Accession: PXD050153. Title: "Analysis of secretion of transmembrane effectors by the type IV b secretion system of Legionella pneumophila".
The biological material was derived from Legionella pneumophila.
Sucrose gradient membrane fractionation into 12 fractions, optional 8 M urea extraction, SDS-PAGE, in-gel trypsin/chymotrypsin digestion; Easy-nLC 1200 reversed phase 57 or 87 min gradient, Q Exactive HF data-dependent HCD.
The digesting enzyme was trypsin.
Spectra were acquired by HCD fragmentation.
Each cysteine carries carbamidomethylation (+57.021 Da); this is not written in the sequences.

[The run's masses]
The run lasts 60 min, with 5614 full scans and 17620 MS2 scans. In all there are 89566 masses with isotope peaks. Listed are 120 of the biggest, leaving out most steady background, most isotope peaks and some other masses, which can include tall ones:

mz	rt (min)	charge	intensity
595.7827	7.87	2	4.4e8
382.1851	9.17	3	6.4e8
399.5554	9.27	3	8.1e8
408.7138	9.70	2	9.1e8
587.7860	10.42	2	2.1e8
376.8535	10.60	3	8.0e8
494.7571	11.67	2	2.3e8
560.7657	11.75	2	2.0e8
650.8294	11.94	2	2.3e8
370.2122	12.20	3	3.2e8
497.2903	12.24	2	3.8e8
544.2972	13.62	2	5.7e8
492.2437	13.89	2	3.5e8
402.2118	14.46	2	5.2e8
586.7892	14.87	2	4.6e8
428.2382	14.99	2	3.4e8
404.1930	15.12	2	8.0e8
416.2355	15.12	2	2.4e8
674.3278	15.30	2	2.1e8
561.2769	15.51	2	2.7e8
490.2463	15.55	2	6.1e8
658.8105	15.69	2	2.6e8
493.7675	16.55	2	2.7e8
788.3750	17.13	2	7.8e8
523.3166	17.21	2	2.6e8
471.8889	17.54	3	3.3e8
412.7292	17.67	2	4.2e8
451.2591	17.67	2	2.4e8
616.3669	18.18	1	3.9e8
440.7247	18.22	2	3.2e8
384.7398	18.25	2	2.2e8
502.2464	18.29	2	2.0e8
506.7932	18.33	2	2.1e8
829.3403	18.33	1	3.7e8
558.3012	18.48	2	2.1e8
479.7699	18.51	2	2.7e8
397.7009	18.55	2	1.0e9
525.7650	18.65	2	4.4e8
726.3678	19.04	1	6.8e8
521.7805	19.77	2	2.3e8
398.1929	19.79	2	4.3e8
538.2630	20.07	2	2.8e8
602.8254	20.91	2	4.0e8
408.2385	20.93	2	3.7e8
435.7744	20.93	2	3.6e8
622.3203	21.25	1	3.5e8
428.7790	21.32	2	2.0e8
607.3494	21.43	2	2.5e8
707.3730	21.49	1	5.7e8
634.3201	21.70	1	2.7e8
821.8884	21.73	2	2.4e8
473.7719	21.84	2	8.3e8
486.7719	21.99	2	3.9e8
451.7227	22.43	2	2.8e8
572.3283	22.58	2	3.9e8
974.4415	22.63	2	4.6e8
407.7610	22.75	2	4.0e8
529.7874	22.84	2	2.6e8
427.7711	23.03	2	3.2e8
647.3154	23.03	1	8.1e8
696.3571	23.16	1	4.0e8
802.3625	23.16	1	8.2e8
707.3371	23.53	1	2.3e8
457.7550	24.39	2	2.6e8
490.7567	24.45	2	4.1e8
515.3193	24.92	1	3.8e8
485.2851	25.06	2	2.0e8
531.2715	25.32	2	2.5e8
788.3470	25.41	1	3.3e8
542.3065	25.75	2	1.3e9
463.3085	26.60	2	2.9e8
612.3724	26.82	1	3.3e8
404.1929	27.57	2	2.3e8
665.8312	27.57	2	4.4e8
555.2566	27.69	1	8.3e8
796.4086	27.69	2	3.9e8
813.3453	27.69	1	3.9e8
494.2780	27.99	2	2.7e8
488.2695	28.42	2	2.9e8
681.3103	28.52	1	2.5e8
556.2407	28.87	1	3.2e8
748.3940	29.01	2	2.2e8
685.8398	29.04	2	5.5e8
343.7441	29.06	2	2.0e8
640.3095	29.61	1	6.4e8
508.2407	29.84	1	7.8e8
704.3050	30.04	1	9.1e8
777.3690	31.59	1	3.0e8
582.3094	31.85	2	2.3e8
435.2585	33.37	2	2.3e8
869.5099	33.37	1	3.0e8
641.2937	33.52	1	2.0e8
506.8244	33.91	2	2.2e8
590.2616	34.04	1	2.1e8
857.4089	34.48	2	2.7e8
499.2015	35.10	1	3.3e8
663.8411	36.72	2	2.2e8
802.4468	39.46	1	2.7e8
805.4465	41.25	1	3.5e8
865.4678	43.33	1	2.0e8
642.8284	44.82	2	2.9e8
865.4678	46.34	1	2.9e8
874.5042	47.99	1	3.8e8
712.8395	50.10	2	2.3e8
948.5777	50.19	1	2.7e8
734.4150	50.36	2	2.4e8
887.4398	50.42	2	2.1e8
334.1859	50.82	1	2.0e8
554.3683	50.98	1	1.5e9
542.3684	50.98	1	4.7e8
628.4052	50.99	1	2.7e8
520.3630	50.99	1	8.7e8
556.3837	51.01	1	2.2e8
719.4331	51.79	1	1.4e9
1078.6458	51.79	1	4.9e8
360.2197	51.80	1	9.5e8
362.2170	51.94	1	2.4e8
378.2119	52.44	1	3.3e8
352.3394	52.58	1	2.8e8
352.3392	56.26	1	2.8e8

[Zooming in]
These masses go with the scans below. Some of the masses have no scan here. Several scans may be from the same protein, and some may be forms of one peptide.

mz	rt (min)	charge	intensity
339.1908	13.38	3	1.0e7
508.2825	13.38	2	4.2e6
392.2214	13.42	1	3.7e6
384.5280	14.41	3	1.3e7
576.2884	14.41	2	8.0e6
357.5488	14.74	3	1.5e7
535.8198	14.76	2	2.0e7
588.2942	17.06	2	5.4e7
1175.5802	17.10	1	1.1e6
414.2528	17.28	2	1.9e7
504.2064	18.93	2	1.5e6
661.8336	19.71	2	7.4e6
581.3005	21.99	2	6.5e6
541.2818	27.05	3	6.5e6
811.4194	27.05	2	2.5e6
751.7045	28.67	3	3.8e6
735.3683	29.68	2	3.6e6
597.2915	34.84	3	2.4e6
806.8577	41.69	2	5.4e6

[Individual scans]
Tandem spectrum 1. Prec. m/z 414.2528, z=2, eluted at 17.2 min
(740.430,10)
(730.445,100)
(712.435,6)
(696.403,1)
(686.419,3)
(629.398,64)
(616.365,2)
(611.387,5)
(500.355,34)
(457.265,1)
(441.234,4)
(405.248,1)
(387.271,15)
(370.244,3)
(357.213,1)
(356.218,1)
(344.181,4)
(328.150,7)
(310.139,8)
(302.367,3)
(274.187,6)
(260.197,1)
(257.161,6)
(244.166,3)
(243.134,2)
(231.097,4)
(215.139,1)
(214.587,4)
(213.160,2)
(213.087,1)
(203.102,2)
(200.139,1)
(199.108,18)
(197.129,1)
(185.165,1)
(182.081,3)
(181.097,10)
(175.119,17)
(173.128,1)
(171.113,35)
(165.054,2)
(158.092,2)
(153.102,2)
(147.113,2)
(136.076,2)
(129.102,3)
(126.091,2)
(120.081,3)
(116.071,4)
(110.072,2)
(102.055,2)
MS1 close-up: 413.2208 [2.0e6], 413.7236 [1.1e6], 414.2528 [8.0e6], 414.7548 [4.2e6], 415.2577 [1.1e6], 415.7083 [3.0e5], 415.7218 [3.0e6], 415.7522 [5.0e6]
Fragment matches: 175.119 -> y1 +R, 274.187 -> y2 +V, 387.271 -> y3 +I, 500.355 -> y4 +I, 629.398 -> y5 +E, 730.445 -> y6 +T, 199.108 -> b2 +PT, 328.150 -> b3 +E, 441.234 -> b4 +I, 158.092 -> y1-17, 257.161 -> y2-17, 370.244 -> y3-17, 611.387 -> y5-18, 712.435 -> y6-18, 357.213 -> y6-17^2+, 181.097 -> b2-18, 310.139 -> b3-18, 171.113 -> a2, 405.248 -> parent-18^2+, 185.165 -> internal IV-28, 203.102 -> internal TE-28, 213.087 -> internal TE-18, 213.160 -> internal IV, 215.139 -> internal EI-28, 231.097 -> internal TE, 243.134 -> internal EI, 344.181 -> internal TEI, 356.218 -> internal EII, 457.265 -> internal TEII, 102.055 -> imm. E
Candidates:
  PTEIIVR [0.99]
Protein: DUF3421 domain-containing protein (JBK99_11680, A0A129DEE6)

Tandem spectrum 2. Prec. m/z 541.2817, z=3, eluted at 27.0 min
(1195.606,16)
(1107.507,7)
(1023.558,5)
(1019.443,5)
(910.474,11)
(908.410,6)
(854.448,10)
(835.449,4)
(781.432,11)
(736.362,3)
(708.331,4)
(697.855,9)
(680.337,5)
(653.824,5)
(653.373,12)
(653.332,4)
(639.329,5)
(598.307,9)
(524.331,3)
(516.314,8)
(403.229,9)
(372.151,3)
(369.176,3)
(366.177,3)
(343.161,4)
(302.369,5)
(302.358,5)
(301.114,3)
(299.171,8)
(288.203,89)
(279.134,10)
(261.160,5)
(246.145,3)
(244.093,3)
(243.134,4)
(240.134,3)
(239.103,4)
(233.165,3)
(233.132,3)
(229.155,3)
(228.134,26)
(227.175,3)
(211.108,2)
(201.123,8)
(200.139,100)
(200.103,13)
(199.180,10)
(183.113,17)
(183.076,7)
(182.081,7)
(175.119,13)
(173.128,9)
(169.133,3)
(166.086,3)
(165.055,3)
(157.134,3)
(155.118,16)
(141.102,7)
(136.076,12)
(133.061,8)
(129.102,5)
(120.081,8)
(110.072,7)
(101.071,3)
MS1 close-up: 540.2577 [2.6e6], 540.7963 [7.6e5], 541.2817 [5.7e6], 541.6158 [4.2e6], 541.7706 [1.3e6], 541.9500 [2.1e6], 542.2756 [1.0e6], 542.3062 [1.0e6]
Fragment matches: 175.119 -> y1 +R, 288.203 -> y2 +I, 403.229 -> y3 +D, 516.314 -> y4 +L, 653.373 -> y5 +H, 781.432 -> y6 +Q, 910.474 -> y7 +E, 1023.558 -> y8 +L, 1195.606 -> y10 +GD, 598.307 -> y10^2+, 697.855 -> y12^2+ +AQ, 228.134 -> b2 +NI, 299.171 -> b3 +A, 653.332 -> y11-18^2+, 653.824 -> y11-17^2+, 211.108 -> b2-17, 200.139 -> a2, 200.103 -> internal AQ, 243.134 -> internal LE, 301.114 -> internal QGD, 366.177 -> internal HLD, 372.151 -> internal AQGD, 101.071 -> imm. Q, 110.072 -> imm. H
Candidates:
  NIAQGDLEQHLDIR [0.99]
Protein: Adenylate cyclase (ladC, Q8RNM6)

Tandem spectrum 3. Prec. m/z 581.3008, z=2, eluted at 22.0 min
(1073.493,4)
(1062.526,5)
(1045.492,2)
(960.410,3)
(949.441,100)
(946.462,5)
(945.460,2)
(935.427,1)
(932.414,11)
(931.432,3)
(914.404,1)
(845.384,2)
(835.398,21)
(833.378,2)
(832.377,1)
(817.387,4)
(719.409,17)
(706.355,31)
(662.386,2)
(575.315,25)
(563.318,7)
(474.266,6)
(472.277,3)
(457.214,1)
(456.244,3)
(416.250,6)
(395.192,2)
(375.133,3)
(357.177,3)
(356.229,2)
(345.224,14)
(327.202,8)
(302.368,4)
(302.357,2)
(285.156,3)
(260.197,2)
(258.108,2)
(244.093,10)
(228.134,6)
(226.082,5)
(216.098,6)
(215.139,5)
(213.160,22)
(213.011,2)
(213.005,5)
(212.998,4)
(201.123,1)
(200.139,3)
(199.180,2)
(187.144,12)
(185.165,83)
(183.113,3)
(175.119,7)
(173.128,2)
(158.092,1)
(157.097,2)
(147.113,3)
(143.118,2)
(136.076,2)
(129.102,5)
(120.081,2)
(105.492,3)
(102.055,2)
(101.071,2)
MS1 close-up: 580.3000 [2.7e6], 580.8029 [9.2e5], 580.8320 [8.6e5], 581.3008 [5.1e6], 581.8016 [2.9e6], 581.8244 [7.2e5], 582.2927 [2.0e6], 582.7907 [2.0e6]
Fragment matches: 175.119 -> y1 +R, 345.224 -> y3 +GL, 474.266 -> y4 +E, 575.315 -> y5 +T, 706.355 -> y6 +M, 835.398 -> y7 +E, 949.441 -> y8 +N, 1062.526 -> y9 +I, 213.160 -> b2 +VI, 327.202 -> b3 +N, 456.244 -> b4 +E, 158.092 -> y1-17, 931.432 -> y8-18, 932.414 -> y8-17, 1045.492 -> y9-17, 185.165 -> a2, 200.139 -> internal IN-28, 216.098 -> internal NE-28, 226.082 -> internal NE-18, 228.134 -> internal IN, 244.093 -> internal NE, 357.177 -> internal INE, 375.133 -> internal NEM, 102.055 -> imm. E
Candidates:
  VINEMTEGLR [0.99]
Protein: Adenylate cyclase (ladC, Q8RNM6)

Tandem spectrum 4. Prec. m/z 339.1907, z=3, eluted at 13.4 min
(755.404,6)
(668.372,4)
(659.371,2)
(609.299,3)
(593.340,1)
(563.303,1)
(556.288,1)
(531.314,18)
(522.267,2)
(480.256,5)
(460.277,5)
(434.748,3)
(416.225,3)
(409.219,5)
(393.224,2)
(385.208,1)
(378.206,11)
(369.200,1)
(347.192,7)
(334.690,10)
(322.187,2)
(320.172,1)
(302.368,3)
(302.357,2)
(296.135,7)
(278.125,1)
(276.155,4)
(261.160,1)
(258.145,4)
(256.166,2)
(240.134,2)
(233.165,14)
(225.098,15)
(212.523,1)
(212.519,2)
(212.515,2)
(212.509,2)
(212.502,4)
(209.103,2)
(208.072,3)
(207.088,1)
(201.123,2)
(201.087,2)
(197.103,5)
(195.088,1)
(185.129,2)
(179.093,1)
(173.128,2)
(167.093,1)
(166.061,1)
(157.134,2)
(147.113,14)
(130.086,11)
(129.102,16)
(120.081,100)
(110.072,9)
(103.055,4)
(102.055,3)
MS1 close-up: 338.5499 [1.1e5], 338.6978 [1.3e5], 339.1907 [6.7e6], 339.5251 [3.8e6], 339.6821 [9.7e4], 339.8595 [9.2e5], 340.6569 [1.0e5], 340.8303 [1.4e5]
Fragment matches: 147.113 -> y1 +K, 276.155 -> y2 +E, 347.192 -> y3 +A, 460.277 -> y4 +L, 531.314 -> y5 +A, 668.372 -> y6 +H, 334.690 -> y6^2+, 755.404 -> y7 +S, 378.206 -> y7^2+, 434.748 -> y8^2+ +I, 261.160 -> b2 +FI, 556.288 -> b5 +SHA, 129.102 -> y1-18, 130.086 -> y1-17, 258.145 -> y2-18, 369.200 -> y7-18^2+, 233.165 -> a2, 157.134 -> internal AL-28, 173.128 -> internal IS-28, 185.129 -> internal AL, 197.103 -> internal SH-28, 201.087 -> internal AE, 201.123 -> internal IS, 207.088 -> internal SH-18, 209.103 -> internal HA, 225.098 -> internal SH, 256.166 -> internal ALA, 278.125 -> internal SHA-18, 296.135 -> internal SHA, 322.187 -> internal HAL, 385.208 -> internal ALAE, 393.224 -> internal HALA, 409.219 -> internal ISHA, 102.055 -> imm. E, 110.072 -> imm. H, 120.081 -> imm. F
Candidates:
  FISHALAEK [0.99]
Protein: Adenylate cyclase (ladC, Q8RNM6)

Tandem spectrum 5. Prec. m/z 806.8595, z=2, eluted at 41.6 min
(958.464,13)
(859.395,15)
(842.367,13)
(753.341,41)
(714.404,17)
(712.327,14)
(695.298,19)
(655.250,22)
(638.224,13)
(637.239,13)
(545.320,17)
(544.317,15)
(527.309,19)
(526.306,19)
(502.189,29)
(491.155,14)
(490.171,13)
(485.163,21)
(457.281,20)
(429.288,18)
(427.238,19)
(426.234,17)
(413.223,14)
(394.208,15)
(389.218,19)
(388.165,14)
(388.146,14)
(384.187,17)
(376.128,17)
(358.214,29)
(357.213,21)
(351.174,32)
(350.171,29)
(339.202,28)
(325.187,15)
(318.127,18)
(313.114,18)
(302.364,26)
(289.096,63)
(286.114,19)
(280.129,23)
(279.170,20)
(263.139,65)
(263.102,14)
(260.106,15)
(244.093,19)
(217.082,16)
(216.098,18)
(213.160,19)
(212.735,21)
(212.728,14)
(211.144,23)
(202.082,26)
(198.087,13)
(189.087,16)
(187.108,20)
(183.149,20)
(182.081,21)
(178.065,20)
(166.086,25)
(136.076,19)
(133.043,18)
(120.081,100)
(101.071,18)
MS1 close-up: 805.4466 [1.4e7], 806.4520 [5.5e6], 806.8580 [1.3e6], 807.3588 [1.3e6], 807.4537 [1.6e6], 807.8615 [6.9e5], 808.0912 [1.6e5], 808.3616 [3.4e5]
Fragment matches: 166.086 -> y1 +F, 280.129 -> y2 +N, 655.250 -> y5 +CQS, 217.082 -> b2 +DT, 388.146 -> b4 +NG, 502.189 -> b5 +N, 712.327 -> b7 +PL, 859.395 -> b8 +F, 958.464 -> b9 +V, 263.102 -> y2-17, 637.239 -> y5-18, 638.224 -> y5-17, 313.114 -> b3-18, 485.163 -> b5-17, 695.298 -> b7-17, 842.367 -> b8-17, 189.087 -> a2, 286.114 -> internal NGN, 325.187 -> internal NPL, 358.214 -> internal PLF, 376.128 -> internal CQS, 388.165 -> internal VCQ, 457.281 -> internal PLFV, 490.171 -> internal CQSN, 101.071 -> imm. Q, 120.081 -> imm. F, 133.043 -> imm. C(cam)
Candidates:
  DTNGNPLFVCQSNF [0.99]
Protein: DUF3421 domain-containing protein (JBK99_11680, A0A129DEE6)

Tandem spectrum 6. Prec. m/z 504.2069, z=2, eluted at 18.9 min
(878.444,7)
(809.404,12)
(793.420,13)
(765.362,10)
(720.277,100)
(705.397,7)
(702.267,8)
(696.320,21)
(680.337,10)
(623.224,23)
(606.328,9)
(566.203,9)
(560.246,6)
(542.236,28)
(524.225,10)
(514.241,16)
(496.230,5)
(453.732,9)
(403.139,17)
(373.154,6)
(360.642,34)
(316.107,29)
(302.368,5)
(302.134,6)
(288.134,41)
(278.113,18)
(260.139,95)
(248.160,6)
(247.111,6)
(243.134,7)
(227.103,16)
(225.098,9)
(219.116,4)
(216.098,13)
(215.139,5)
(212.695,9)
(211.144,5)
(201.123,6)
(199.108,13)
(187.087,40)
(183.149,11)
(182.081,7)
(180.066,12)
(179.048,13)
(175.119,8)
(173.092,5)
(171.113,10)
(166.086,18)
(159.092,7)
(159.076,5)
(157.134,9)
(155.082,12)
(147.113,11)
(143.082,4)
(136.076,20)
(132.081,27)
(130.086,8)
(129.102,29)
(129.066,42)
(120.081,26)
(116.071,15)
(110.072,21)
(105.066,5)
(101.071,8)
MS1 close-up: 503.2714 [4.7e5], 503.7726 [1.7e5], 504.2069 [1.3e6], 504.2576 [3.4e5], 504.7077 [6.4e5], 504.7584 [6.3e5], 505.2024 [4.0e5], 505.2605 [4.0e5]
Fragment matches: 179.048 -> y1 +C, 316.107 -> y2 +H, 403.139 -> y3 +S, 566.203 -> y4 +Y, 623.224 -> y5 +G, 720.277 -> y6 +P, 360.642 -> y6^2+, 288.134 -> b2 +TW, 702.267 -> y6-18, 260.139 -> a2, 155.082 -> internal PG, 225.098 -> internal SH, 542.236 -> internal PGYSH, 110.072 -> imm. H, 136.076 -> imm. Y, 159.092 -> imm. W
Candidates:
  TWPGYSHC [0.99]
Protein: DUF3421 domain-containing protein (JBK99_11680, A0A129DEE6)

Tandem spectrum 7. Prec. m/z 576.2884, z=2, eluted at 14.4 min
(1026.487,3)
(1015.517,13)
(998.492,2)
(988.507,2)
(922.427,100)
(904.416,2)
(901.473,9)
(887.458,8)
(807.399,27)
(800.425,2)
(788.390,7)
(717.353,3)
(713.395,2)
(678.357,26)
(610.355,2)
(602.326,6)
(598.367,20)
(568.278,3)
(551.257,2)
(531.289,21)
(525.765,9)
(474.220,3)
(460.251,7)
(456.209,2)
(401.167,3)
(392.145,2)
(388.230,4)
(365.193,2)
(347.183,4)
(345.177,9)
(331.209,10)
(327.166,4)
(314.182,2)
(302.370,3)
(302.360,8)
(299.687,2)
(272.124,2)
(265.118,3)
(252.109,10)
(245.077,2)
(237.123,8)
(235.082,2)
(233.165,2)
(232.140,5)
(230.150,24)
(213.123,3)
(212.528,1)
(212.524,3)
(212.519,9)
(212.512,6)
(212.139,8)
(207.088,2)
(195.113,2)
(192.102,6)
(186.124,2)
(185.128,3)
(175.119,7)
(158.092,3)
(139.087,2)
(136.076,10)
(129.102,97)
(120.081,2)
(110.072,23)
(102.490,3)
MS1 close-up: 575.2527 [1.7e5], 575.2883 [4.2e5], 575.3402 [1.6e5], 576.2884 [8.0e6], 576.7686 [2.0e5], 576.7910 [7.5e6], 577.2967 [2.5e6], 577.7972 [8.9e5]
Fragment matches: 175.119 -> y1 +R, 232.140 -> y2 +G, 331.209 -> y3 +V, 460.251 -> y4 +E, 531.289 -> y5 +A, 678.357 -> y6 +F, 807.399 -> y7 +E, 922.427 -> y8 +D, 525.765 -> y9^2+ +K, 230.150 -> b2 +TK, 345.177 -> b3 +D, 474.220 -> b4 +E, 158.092 -> y1-17, 314.182 -> y3-17, 904.416 -> y8-18, 212.139 -> b2-18, 213.123 -> b2-17, 327.166 -> b3-18, 456.209 -> b4-18, 245.077 -> internal DE, 392.145 -> internal DEF, 120.081 -> imm. F
Candidates:
  TKDEFAEVGR [0.99]
Protein: Adenylate cyclase (ladC, Q8RNM6)

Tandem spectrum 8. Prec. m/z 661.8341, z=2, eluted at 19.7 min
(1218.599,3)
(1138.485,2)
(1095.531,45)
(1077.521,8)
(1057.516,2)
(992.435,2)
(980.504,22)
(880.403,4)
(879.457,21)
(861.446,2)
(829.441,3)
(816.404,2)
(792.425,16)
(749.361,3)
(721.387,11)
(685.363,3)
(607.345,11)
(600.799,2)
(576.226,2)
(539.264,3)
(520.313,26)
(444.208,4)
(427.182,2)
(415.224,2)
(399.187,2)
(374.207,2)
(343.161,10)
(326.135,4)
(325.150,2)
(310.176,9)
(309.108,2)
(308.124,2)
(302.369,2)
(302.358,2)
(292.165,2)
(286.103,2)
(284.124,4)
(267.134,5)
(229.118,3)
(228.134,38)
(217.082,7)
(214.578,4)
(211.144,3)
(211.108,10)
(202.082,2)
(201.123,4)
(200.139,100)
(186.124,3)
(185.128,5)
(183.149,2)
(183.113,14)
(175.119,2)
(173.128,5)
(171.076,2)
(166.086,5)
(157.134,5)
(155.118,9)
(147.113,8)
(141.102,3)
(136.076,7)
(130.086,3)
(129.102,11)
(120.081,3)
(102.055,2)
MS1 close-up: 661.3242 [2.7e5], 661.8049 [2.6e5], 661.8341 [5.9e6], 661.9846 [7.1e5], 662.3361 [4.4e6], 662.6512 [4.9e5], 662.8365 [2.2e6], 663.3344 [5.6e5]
Fragment matches: 147.113 -> y1 +K, 310.176 -> y2 +Y, 520.313 -> y4 +PL, 607.345 -> y5 +S, 721.387 -> y6 +N, 792.425 -> y7 +A, 879.457 -> y8 +S, 980.504 -> y9 +T, 1095.531 -> y10 +D, 228.134 -> b2 +NL, 343.161 -> b3 +D, 444.208 -> b4 +T, 129.102 -> y1-18, 130.086 -> y1-17, 292.165 -> y2-18, 861.446 -> y8-18, 1077.521 -> y10-18, 539.264 -> y10-18^2+, 211.108 -> b2-17, 325.150 -> b3-18, 326.135 -> b3-17, 427.182 -> b4-17, 200.139 -> a2, 183.149 -> internal PL-28, 201.123 -> internal LD-28, 202.082 -> internal NS, 211.144 -> internal PL, 217.082 -> internal DT, 229.118 -> internal LD, 374.207 -> internal PLY, 136.076 -> imm. Y
Candidates:
  NLDTSANSPLYK [0.99]
Protein: Adenylate cyclase (ladC, Q8RNM6)

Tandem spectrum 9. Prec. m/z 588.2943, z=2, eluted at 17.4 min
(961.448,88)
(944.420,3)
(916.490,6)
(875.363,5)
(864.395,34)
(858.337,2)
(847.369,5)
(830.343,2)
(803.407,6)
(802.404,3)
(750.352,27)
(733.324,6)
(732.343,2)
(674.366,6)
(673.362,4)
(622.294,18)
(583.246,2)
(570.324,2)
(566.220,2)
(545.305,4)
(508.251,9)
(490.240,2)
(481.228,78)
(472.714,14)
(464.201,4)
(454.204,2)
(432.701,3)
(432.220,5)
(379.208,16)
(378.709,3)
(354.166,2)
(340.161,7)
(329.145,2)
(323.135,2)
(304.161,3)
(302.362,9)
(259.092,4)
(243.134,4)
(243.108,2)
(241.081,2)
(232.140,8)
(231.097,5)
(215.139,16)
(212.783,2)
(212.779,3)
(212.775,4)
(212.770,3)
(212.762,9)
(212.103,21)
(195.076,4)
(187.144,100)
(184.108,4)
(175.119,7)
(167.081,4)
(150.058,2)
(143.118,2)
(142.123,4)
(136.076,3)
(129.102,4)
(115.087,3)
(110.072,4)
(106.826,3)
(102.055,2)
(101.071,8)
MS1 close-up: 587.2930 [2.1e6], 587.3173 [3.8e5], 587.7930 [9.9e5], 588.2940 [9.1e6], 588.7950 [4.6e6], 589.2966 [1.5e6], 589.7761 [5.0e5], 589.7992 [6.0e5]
Fragment matches: 175.119 -> y1 +R, 232.140 -> y2 +G, 379.208 -> y3 +F, 508.251 -> y4 +E, 622.294 -> y5 +N, 750.352 -> y6 +Q, 864.395 -> y7 +N, 432.701 -> y7^2+, 961.448 -> y8 +P, 481.228 -> y8^2+, 215.139 -> b2 +TI, 490.240 -> y4-18, 732.343 -> y6-18, 733.324 -> y6-17, 847.369 -> y7-17, 944.420 -> y8-17, 472.714 -> y8-17^2+, 187.144 -> a2, 184.108 -> internal PN-28, 212.103 -> internal PN, 243.108 -> internal NQ, 340.161 -> internal PNQ, 454.204 -> internal PNQN, 583.246 -> internal PNQNE, 101.071 -> imm. Q, 102.055 -> imm. E
Candidates:
  TIPNQNEFGR [0.99]
Protein: DUF3421 domain-containing protein (JBK99_11680, A0A129DEE6)

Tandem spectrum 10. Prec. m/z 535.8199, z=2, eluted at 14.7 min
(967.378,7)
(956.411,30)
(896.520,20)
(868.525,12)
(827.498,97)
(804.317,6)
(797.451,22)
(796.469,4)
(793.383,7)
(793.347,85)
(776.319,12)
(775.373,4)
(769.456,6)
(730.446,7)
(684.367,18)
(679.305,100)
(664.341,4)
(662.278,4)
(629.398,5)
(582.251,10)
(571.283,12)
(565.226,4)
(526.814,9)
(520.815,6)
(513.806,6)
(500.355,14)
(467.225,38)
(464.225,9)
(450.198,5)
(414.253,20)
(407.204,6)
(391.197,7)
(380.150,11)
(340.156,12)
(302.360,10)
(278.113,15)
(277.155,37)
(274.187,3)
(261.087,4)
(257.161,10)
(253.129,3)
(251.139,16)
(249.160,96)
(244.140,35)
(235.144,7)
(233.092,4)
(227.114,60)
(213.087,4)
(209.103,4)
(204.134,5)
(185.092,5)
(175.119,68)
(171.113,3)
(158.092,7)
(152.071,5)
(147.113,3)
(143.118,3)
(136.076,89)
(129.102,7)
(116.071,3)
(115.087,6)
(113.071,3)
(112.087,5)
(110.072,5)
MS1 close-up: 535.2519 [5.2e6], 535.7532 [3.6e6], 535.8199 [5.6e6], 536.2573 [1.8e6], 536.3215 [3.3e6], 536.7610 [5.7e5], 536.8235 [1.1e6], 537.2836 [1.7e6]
Against scan 1, the neutral mass is about 243.13 Da heavier. The peaks in common include scan 1's y1, y2, y4, y5 and y6. Shifted by that mass: scan 1's b3 to 571.283 (b5 here), b4 to 684.367 (b6 here).
Fragment matches: 175.119 -> y1 +R, 274.187 -> y2 +V, 500.355 -> y4 +II, 629.398 -> y5 +E, 730.446 -> y6 +T, 827.498 -> y7 +P, 414.253 -> y7^2+, 244.140 -> b2 +SR, 571.283 -> b5 +PTE, 684.367 -> b6 +I, 797.451 -> b7 +I, 896.520 -> b8 +V, 158.092 -> y1-17, 257.161 -> y2-17, 227.114 -> b2-17, 769.456 -> a7, 868.525 -> a8, 526.814 -> parent-18^2+, 112.087 -> imm. R-17
Candidates:
  SRPTEIIVR [0.99]
Protein: DUF3421 domain-containing protein (JBK99_11680, A0A129DEE6)

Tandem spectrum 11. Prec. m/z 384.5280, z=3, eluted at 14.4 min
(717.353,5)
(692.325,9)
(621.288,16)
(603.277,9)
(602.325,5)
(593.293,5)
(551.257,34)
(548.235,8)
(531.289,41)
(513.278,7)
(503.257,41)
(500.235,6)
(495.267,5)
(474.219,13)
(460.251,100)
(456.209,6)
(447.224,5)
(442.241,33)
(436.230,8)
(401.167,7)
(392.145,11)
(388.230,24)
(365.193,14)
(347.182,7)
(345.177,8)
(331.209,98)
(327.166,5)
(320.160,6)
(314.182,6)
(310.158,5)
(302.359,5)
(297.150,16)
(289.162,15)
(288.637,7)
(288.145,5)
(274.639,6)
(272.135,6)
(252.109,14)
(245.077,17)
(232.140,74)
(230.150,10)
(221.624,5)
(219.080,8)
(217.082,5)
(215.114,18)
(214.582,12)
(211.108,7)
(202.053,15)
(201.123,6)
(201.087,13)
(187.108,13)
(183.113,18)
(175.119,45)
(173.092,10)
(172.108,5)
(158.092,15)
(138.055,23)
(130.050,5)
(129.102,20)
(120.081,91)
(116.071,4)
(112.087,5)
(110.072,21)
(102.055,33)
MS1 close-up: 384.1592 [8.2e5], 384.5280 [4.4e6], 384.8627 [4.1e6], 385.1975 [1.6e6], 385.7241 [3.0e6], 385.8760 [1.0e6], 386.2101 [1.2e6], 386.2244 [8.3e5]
The same neutral mass as scan 7, at another charge and at about the same time. Recurring here: scan 7's b2, b3, b4, y1, y2, y3, y4 and y5.
Fragment matches: 175.119 -> y1 +R, 232.140 -> y2 +G, 331.209 -> y3 +V, 460.251 -> y4 +E, 531.289 -> y5 +A, 230.150 -> b2 +TK, 345.177 -> b3 +D, 173.092 -> b3^2+, 474.219 -> b4 +E, 621.288 -> b5 +F, 692.325 -> b6 +A, 158.092 -> y1-17, 215.114 -> y2-17, 314.182 -> y3-17, 442.241 -> y4-18, 221.624 -> y4-18^2+, 513.278 -> y5-18, 327.166 -> b3-18, 456.209 -> b4-18, 603.277 -> b5-18, 593.293 -> a5, 201.087 -> internal AE, 217.082 -> internal DE-28, 245.077 -> internal DE, 392.145 -> internal DEF, 447.224 -> internal FAEV, 102.055 -> imm. E, 112.087 -> imm. R-17, 120.081 -> imm. F
Candidates:
  TKDEFAEVGR [0.99]
Protein: Adenylate cyclase (ladC, Q8RNM6)

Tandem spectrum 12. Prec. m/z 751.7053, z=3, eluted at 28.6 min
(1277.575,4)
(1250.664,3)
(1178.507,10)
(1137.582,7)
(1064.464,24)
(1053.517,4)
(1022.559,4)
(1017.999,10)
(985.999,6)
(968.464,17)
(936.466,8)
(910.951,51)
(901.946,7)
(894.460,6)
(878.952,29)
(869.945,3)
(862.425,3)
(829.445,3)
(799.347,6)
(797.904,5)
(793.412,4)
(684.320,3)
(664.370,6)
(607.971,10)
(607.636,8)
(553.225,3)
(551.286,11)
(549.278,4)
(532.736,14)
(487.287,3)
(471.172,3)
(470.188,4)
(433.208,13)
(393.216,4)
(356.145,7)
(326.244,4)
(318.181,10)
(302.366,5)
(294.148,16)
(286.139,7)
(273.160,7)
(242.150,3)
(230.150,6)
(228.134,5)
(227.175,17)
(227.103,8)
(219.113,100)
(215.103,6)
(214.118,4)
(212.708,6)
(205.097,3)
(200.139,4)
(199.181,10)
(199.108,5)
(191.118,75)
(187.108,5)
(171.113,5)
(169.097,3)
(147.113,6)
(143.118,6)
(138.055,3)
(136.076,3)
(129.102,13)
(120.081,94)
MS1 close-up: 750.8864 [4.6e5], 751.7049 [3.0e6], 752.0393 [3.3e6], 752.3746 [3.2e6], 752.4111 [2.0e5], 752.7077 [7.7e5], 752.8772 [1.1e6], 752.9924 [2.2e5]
Fragment matches: 147.113 -> y1 +K, 294.148 -> y2 +M(ox), 393.216 -> y3 +V, 551.286 -> y5 +GT, 664.370 -> y6 +L, 793.412 -> y7 +E, 894.460 -> y8 +T, 1022.559 -> y9 +K, 1137.582 -> y10 +D, 1250.664 -> y11 +I, 797.904 -> y14^2+ +ENT, 862.425 -> y15^2+ +E, 910.951 -> y16^2+ +P, 968.464 -> y17^2+ +D, 1017.999 -> y18^2+ +V, 1053.517 -> y19^2+ +A, 219.113 -> b2 +FA, 318.181 -> b3 +V, 433.208 -> b4 +D, 129.102 -> y1-18, 230.150 -> y2-64, 487.287 -> y5-64, 878.952 -> y16-64^2+, 901.946 -> y16-18^2+, 936.466 -> y17-64^2+, 985.999 -> y18-64^2+, 191.118 -> a2, 143.118 -> internal AV-28, 171.113 -> internal AV, 187.108 -> internal VD-28, 199.108 -> internal PE-28, 215.103 -> internal VD, 227.103 -> internal PE, 286.139 -> internal AVD, 356.145 -> internal PEE, 470.188 -> internal PEEN, 471.172 -> internal DPEE, 684.320 -> internal PEENTI, 120.081 -> imm. F
Candidates:
  FAVDPEENTIDKTELGTVM(ox)K [0.99]
Protein: Adenylate cyclase (ladC, Q8RNM6)

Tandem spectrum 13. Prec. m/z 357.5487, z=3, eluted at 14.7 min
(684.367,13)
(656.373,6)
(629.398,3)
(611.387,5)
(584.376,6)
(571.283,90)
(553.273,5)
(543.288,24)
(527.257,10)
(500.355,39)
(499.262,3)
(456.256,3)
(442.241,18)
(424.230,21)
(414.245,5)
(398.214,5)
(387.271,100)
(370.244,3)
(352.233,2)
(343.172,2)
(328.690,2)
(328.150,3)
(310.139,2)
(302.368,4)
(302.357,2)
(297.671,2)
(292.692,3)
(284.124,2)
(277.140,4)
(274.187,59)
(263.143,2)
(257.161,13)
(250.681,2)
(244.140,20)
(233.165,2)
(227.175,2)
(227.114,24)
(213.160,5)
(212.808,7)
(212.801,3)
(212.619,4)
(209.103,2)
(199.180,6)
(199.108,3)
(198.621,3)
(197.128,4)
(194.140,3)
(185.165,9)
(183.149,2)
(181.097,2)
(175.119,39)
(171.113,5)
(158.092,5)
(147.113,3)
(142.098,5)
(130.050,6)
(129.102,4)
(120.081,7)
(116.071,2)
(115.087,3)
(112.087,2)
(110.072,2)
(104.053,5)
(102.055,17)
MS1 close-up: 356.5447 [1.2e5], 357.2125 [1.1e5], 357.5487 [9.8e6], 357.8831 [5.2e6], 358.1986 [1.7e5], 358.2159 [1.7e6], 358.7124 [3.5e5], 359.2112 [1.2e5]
Same neutral mass as scan 10, at another charge and at about the same time. The peaks in common include scan 10's b2, b5, b6, y1, y2, y4 and y5.
Fragment matches: 175.119 -> y1 +R, 274.187 -> y2 +V, 387.271 -> y3 +I, 194.140 -> y3^2+, 500.355 -> y4 +I, 250.681 -> y4^2+, 629.398 -> y5 +E, 244.140 -> b2 +SR, 442.241 -> b4 +PT, 571.283 -> b5 +E, 684.367 -> b6 +I, 158.092 -> y1-17, 257.161 -> y2-17, 370.244 -> y3-17, 611.387 -> y5-18, 227.114 -> b2-17, 424.230 -> b4-18, 212.619 -> b4-18^2+, 553.273 -> b5-18, 277.140 -> b5-18^2+, 414.245 -> a4, 543.288 -> a5, 656.373 -> a6, 171.113 -> internal PT-28, 181.097 -> internal PT-18, 185.165 -> internal IV-28, 199.108 -> internal PT, 199.180 -> internal II-28, 213.160 -> internal IV, 227.175 -> internal II, 310.139 -> internal PTE-18, 328.150 -> internal PTE, 102.055 -> imm. E, 112.087 -> imm. R-17
Candidates:
  SRPTEIIVR [0.99]
Protein: DUF3421 domain-containing protein (JBK99_11680, A0A129DEE6)

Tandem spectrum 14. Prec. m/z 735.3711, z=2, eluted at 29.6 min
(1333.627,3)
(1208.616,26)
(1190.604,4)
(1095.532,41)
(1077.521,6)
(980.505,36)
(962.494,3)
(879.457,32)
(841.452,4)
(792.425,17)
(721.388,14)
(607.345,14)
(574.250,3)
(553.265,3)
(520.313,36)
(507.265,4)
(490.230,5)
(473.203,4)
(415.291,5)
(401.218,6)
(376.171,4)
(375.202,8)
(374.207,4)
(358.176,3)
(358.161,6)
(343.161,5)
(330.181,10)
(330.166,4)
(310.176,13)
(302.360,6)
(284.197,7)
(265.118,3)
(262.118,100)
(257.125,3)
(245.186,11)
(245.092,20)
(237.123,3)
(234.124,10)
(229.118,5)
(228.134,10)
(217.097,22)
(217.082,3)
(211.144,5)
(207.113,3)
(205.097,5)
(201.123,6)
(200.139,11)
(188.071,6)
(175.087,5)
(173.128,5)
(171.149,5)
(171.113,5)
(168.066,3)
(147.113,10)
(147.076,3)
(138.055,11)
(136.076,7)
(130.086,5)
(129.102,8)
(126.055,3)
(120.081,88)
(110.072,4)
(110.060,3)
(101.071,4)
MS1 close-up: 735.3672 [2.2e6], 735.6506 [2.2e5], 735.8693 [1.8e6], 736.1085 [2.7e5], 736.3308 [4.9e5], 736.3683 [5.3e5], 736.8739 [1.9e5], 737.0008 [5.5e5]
Relative to scan 8, this peptide measures about 147.07 Da heavier. Recurring here: scan 8's y2, y4, y5, y6, y7, y8, y9 and y10. Moved by the same mass: scan 8's b2 to 375.202 (b3 here), b3 to 490.230 (b4 here).
Fragment matches: 147.113 -> y1 +K, 310.176 -> y2 +Y, 520.313 -> y4 +PL, 607.345 -> y5 +S, 721.388 -> y6 +N, 792.425 -> y7 +A, 879.457 -> y8 +S, 980.505 -> y9 +T, 1095.532 -> y10 +D, 1208.616 -> y11 +L, 262.118 -> b2 +FN, 375.202 -> b3 +L, 490.230 -> b4 +D, 129.102 -> y1-18, 130.086 -> y1-17, 962.494 -> y9-18, 1077.521 -> y10-18, 1190.604 -> y11-18, 245.092 -> b2-17, 358.176 -> b3-17, 473.203 -> b4-17, 574.250 -> b5-17, 234.124 -> a2, 200.139 -> internal NL-28, 201.123 -> internal LD-28, 211.144 -> internal PL, 217.082 -> internal DT, 228.134 -> internal NL, 229.118 -> internal LD, 330.166 -> internal LDT, 343.161 -> internal NLD, 374.207 -> internal PLY, 120.081 -> imm. F, 136.076 -> imm. Y
Candidates:
  FNLDTSANSPLYK [0.99]
Protein: Adenylate cyclase (ladC, Q8RNM6)

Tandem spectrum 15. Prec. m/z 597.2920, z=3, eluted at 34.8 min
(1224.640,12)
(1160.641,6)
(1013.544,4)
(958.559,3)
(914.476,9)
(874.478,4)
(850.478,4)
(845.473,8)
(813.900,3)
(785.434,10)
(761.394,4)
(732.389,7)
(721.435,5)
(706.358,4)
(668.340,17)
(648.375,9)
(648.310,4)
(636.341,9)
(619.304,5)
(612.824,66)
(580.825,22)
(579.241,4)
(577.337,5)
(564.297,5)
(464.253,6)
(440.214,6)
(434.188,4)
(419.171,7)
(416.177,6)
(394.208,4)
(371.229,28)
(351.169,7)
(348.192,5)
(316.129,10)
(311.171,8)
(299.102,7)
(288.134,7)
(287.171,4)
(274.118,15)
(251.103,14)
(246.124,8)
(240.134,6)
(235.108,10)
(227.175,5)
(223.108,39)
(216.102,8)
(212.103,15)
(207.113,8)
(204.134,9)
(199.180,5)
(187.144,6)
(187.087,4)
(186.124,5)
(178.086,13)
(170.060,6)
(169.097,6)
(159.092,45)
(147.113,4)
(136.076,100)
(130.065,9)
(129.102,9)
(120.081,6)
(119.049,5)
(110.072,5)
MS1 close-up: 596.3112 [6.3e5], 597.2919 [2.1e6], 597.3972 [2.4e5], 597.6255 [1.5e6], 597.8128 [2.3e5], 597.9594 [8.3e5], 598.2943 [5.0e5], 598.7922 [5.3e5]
Fragment matches: 147.113 -> y1 +K, 204.134 -> y2 +G, 351.169 -> y3 +M(ox), 464.253 -> y4 +L, 577.337 -> y5 +L, 648.375 -> y6 +A, 785.434 -> y7 +H, 914.476 -> y8 +E, 1013.544 -> y9 +V, 564.297 -> y10^2+ +N, 1224.640 -> y11 +P, 612.824 -> y11^2+, 813.900 -> y14^2+ +SWE, 251.103 -> b2 +YS, 129.102 -> y1-18, 186.124 -> y2-18, 287.171 -> y3-64, 721.435 -> y7-64, 850.478 -> y8-64, 1160.641 -> y11-64, 580.825 -> y11-64^2+, 668.340 -> y12-18^2+, 419.171 -> b3-18, 223.108 -> a2, 199.180 -> internal LL-28, 212.103 -> internal PN, 227.175 -> internal LL, 246.124 -> internal SW-28, 274.118 -> internal SW, 288.134 -> internal WE-28, 311.171 -> internal PNV, 316.129 -> internal WE, 440.214 -> internal EPNV, 648.310 -> internal PNVEHA, 110.072 -> imm. H, 136.076 -> imm. Y, 159.092 -> imm. W
Candidates:
  YSWEPNVEHALLM(ox)GK [0.99]
Protein: DUF3421 domain-containing protein (JBK99_11680, A0A129DEE6)

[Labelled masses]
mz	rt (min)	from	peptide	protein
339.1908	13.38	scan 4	FISHALAEK	ladC
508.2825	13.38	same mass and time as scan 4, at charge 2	FISHALAEK	ladC
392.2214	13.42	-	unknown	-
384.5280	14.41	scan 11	TKDEFAEVGR	ladC
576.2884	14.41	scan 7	TKDEFAEVGR	ladC
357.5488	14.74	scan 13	SRPTEIIVR	DUF3421 domain-containing protein (A0A129DEE6)
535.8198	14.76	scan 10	SRPTEIIVR	DUF3421 domain-containing protein (A0A129DEE6)
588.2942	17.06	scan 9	TIPNQNEFGR	DUF3421 domain-containing protein (A0A129DEE6)
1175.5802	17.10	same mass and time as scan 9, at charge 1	TIPNQNEFGR	DUF3421 domain-containing protein (A0A129DEE6)
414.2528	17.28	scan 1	PTEIIVR	DUF3421 domain-containing protein (A0A129DEE6)
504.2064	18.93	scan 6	TWPGYSHC	DUF3421 domain-containing protein (A0A129DEE6)
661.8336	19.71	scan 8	NLDTSANSPLYK	ladC
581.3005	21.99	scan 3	VINEMTEGLR	ladC
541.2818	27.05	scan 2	NIAQGDLEQHLDIR	ladC
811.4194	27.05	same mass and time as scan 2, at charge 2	NIAQGDLEQHLDIR	ladC
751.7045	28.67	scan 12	FAVDPEENTIDKTELGTVM(ox)K	ladC
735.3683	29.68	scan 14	FNLDTSANSPLYK	ladC
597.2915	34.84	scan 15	YSWEPNVEHALLM(ox)GK	DUF3421 domain-containing protein (A0A129DEE6)
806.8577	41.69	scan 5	DTNGNPLFVCQSNF	DUF3421 domain-containing protein (A0A129DEE6)

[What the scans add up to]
- Scans 1, 5, 6, 9, 10, 13 and 15: 6 peptides of DUF3421 domain-containing protein (JBK99_11680, A0A129DEE6). These scans cover residues 84-122, 131-138 and 156-164 of its 181 residues.
- Scans 2, 3, 4, 7, 8, 11, 12 and 14: 7 peptides of Adenylate cyclase (ladC, Q8RNM6). These scans cover residues 61-73, 111-130, 233-266 and 278-286 of its 483 residues.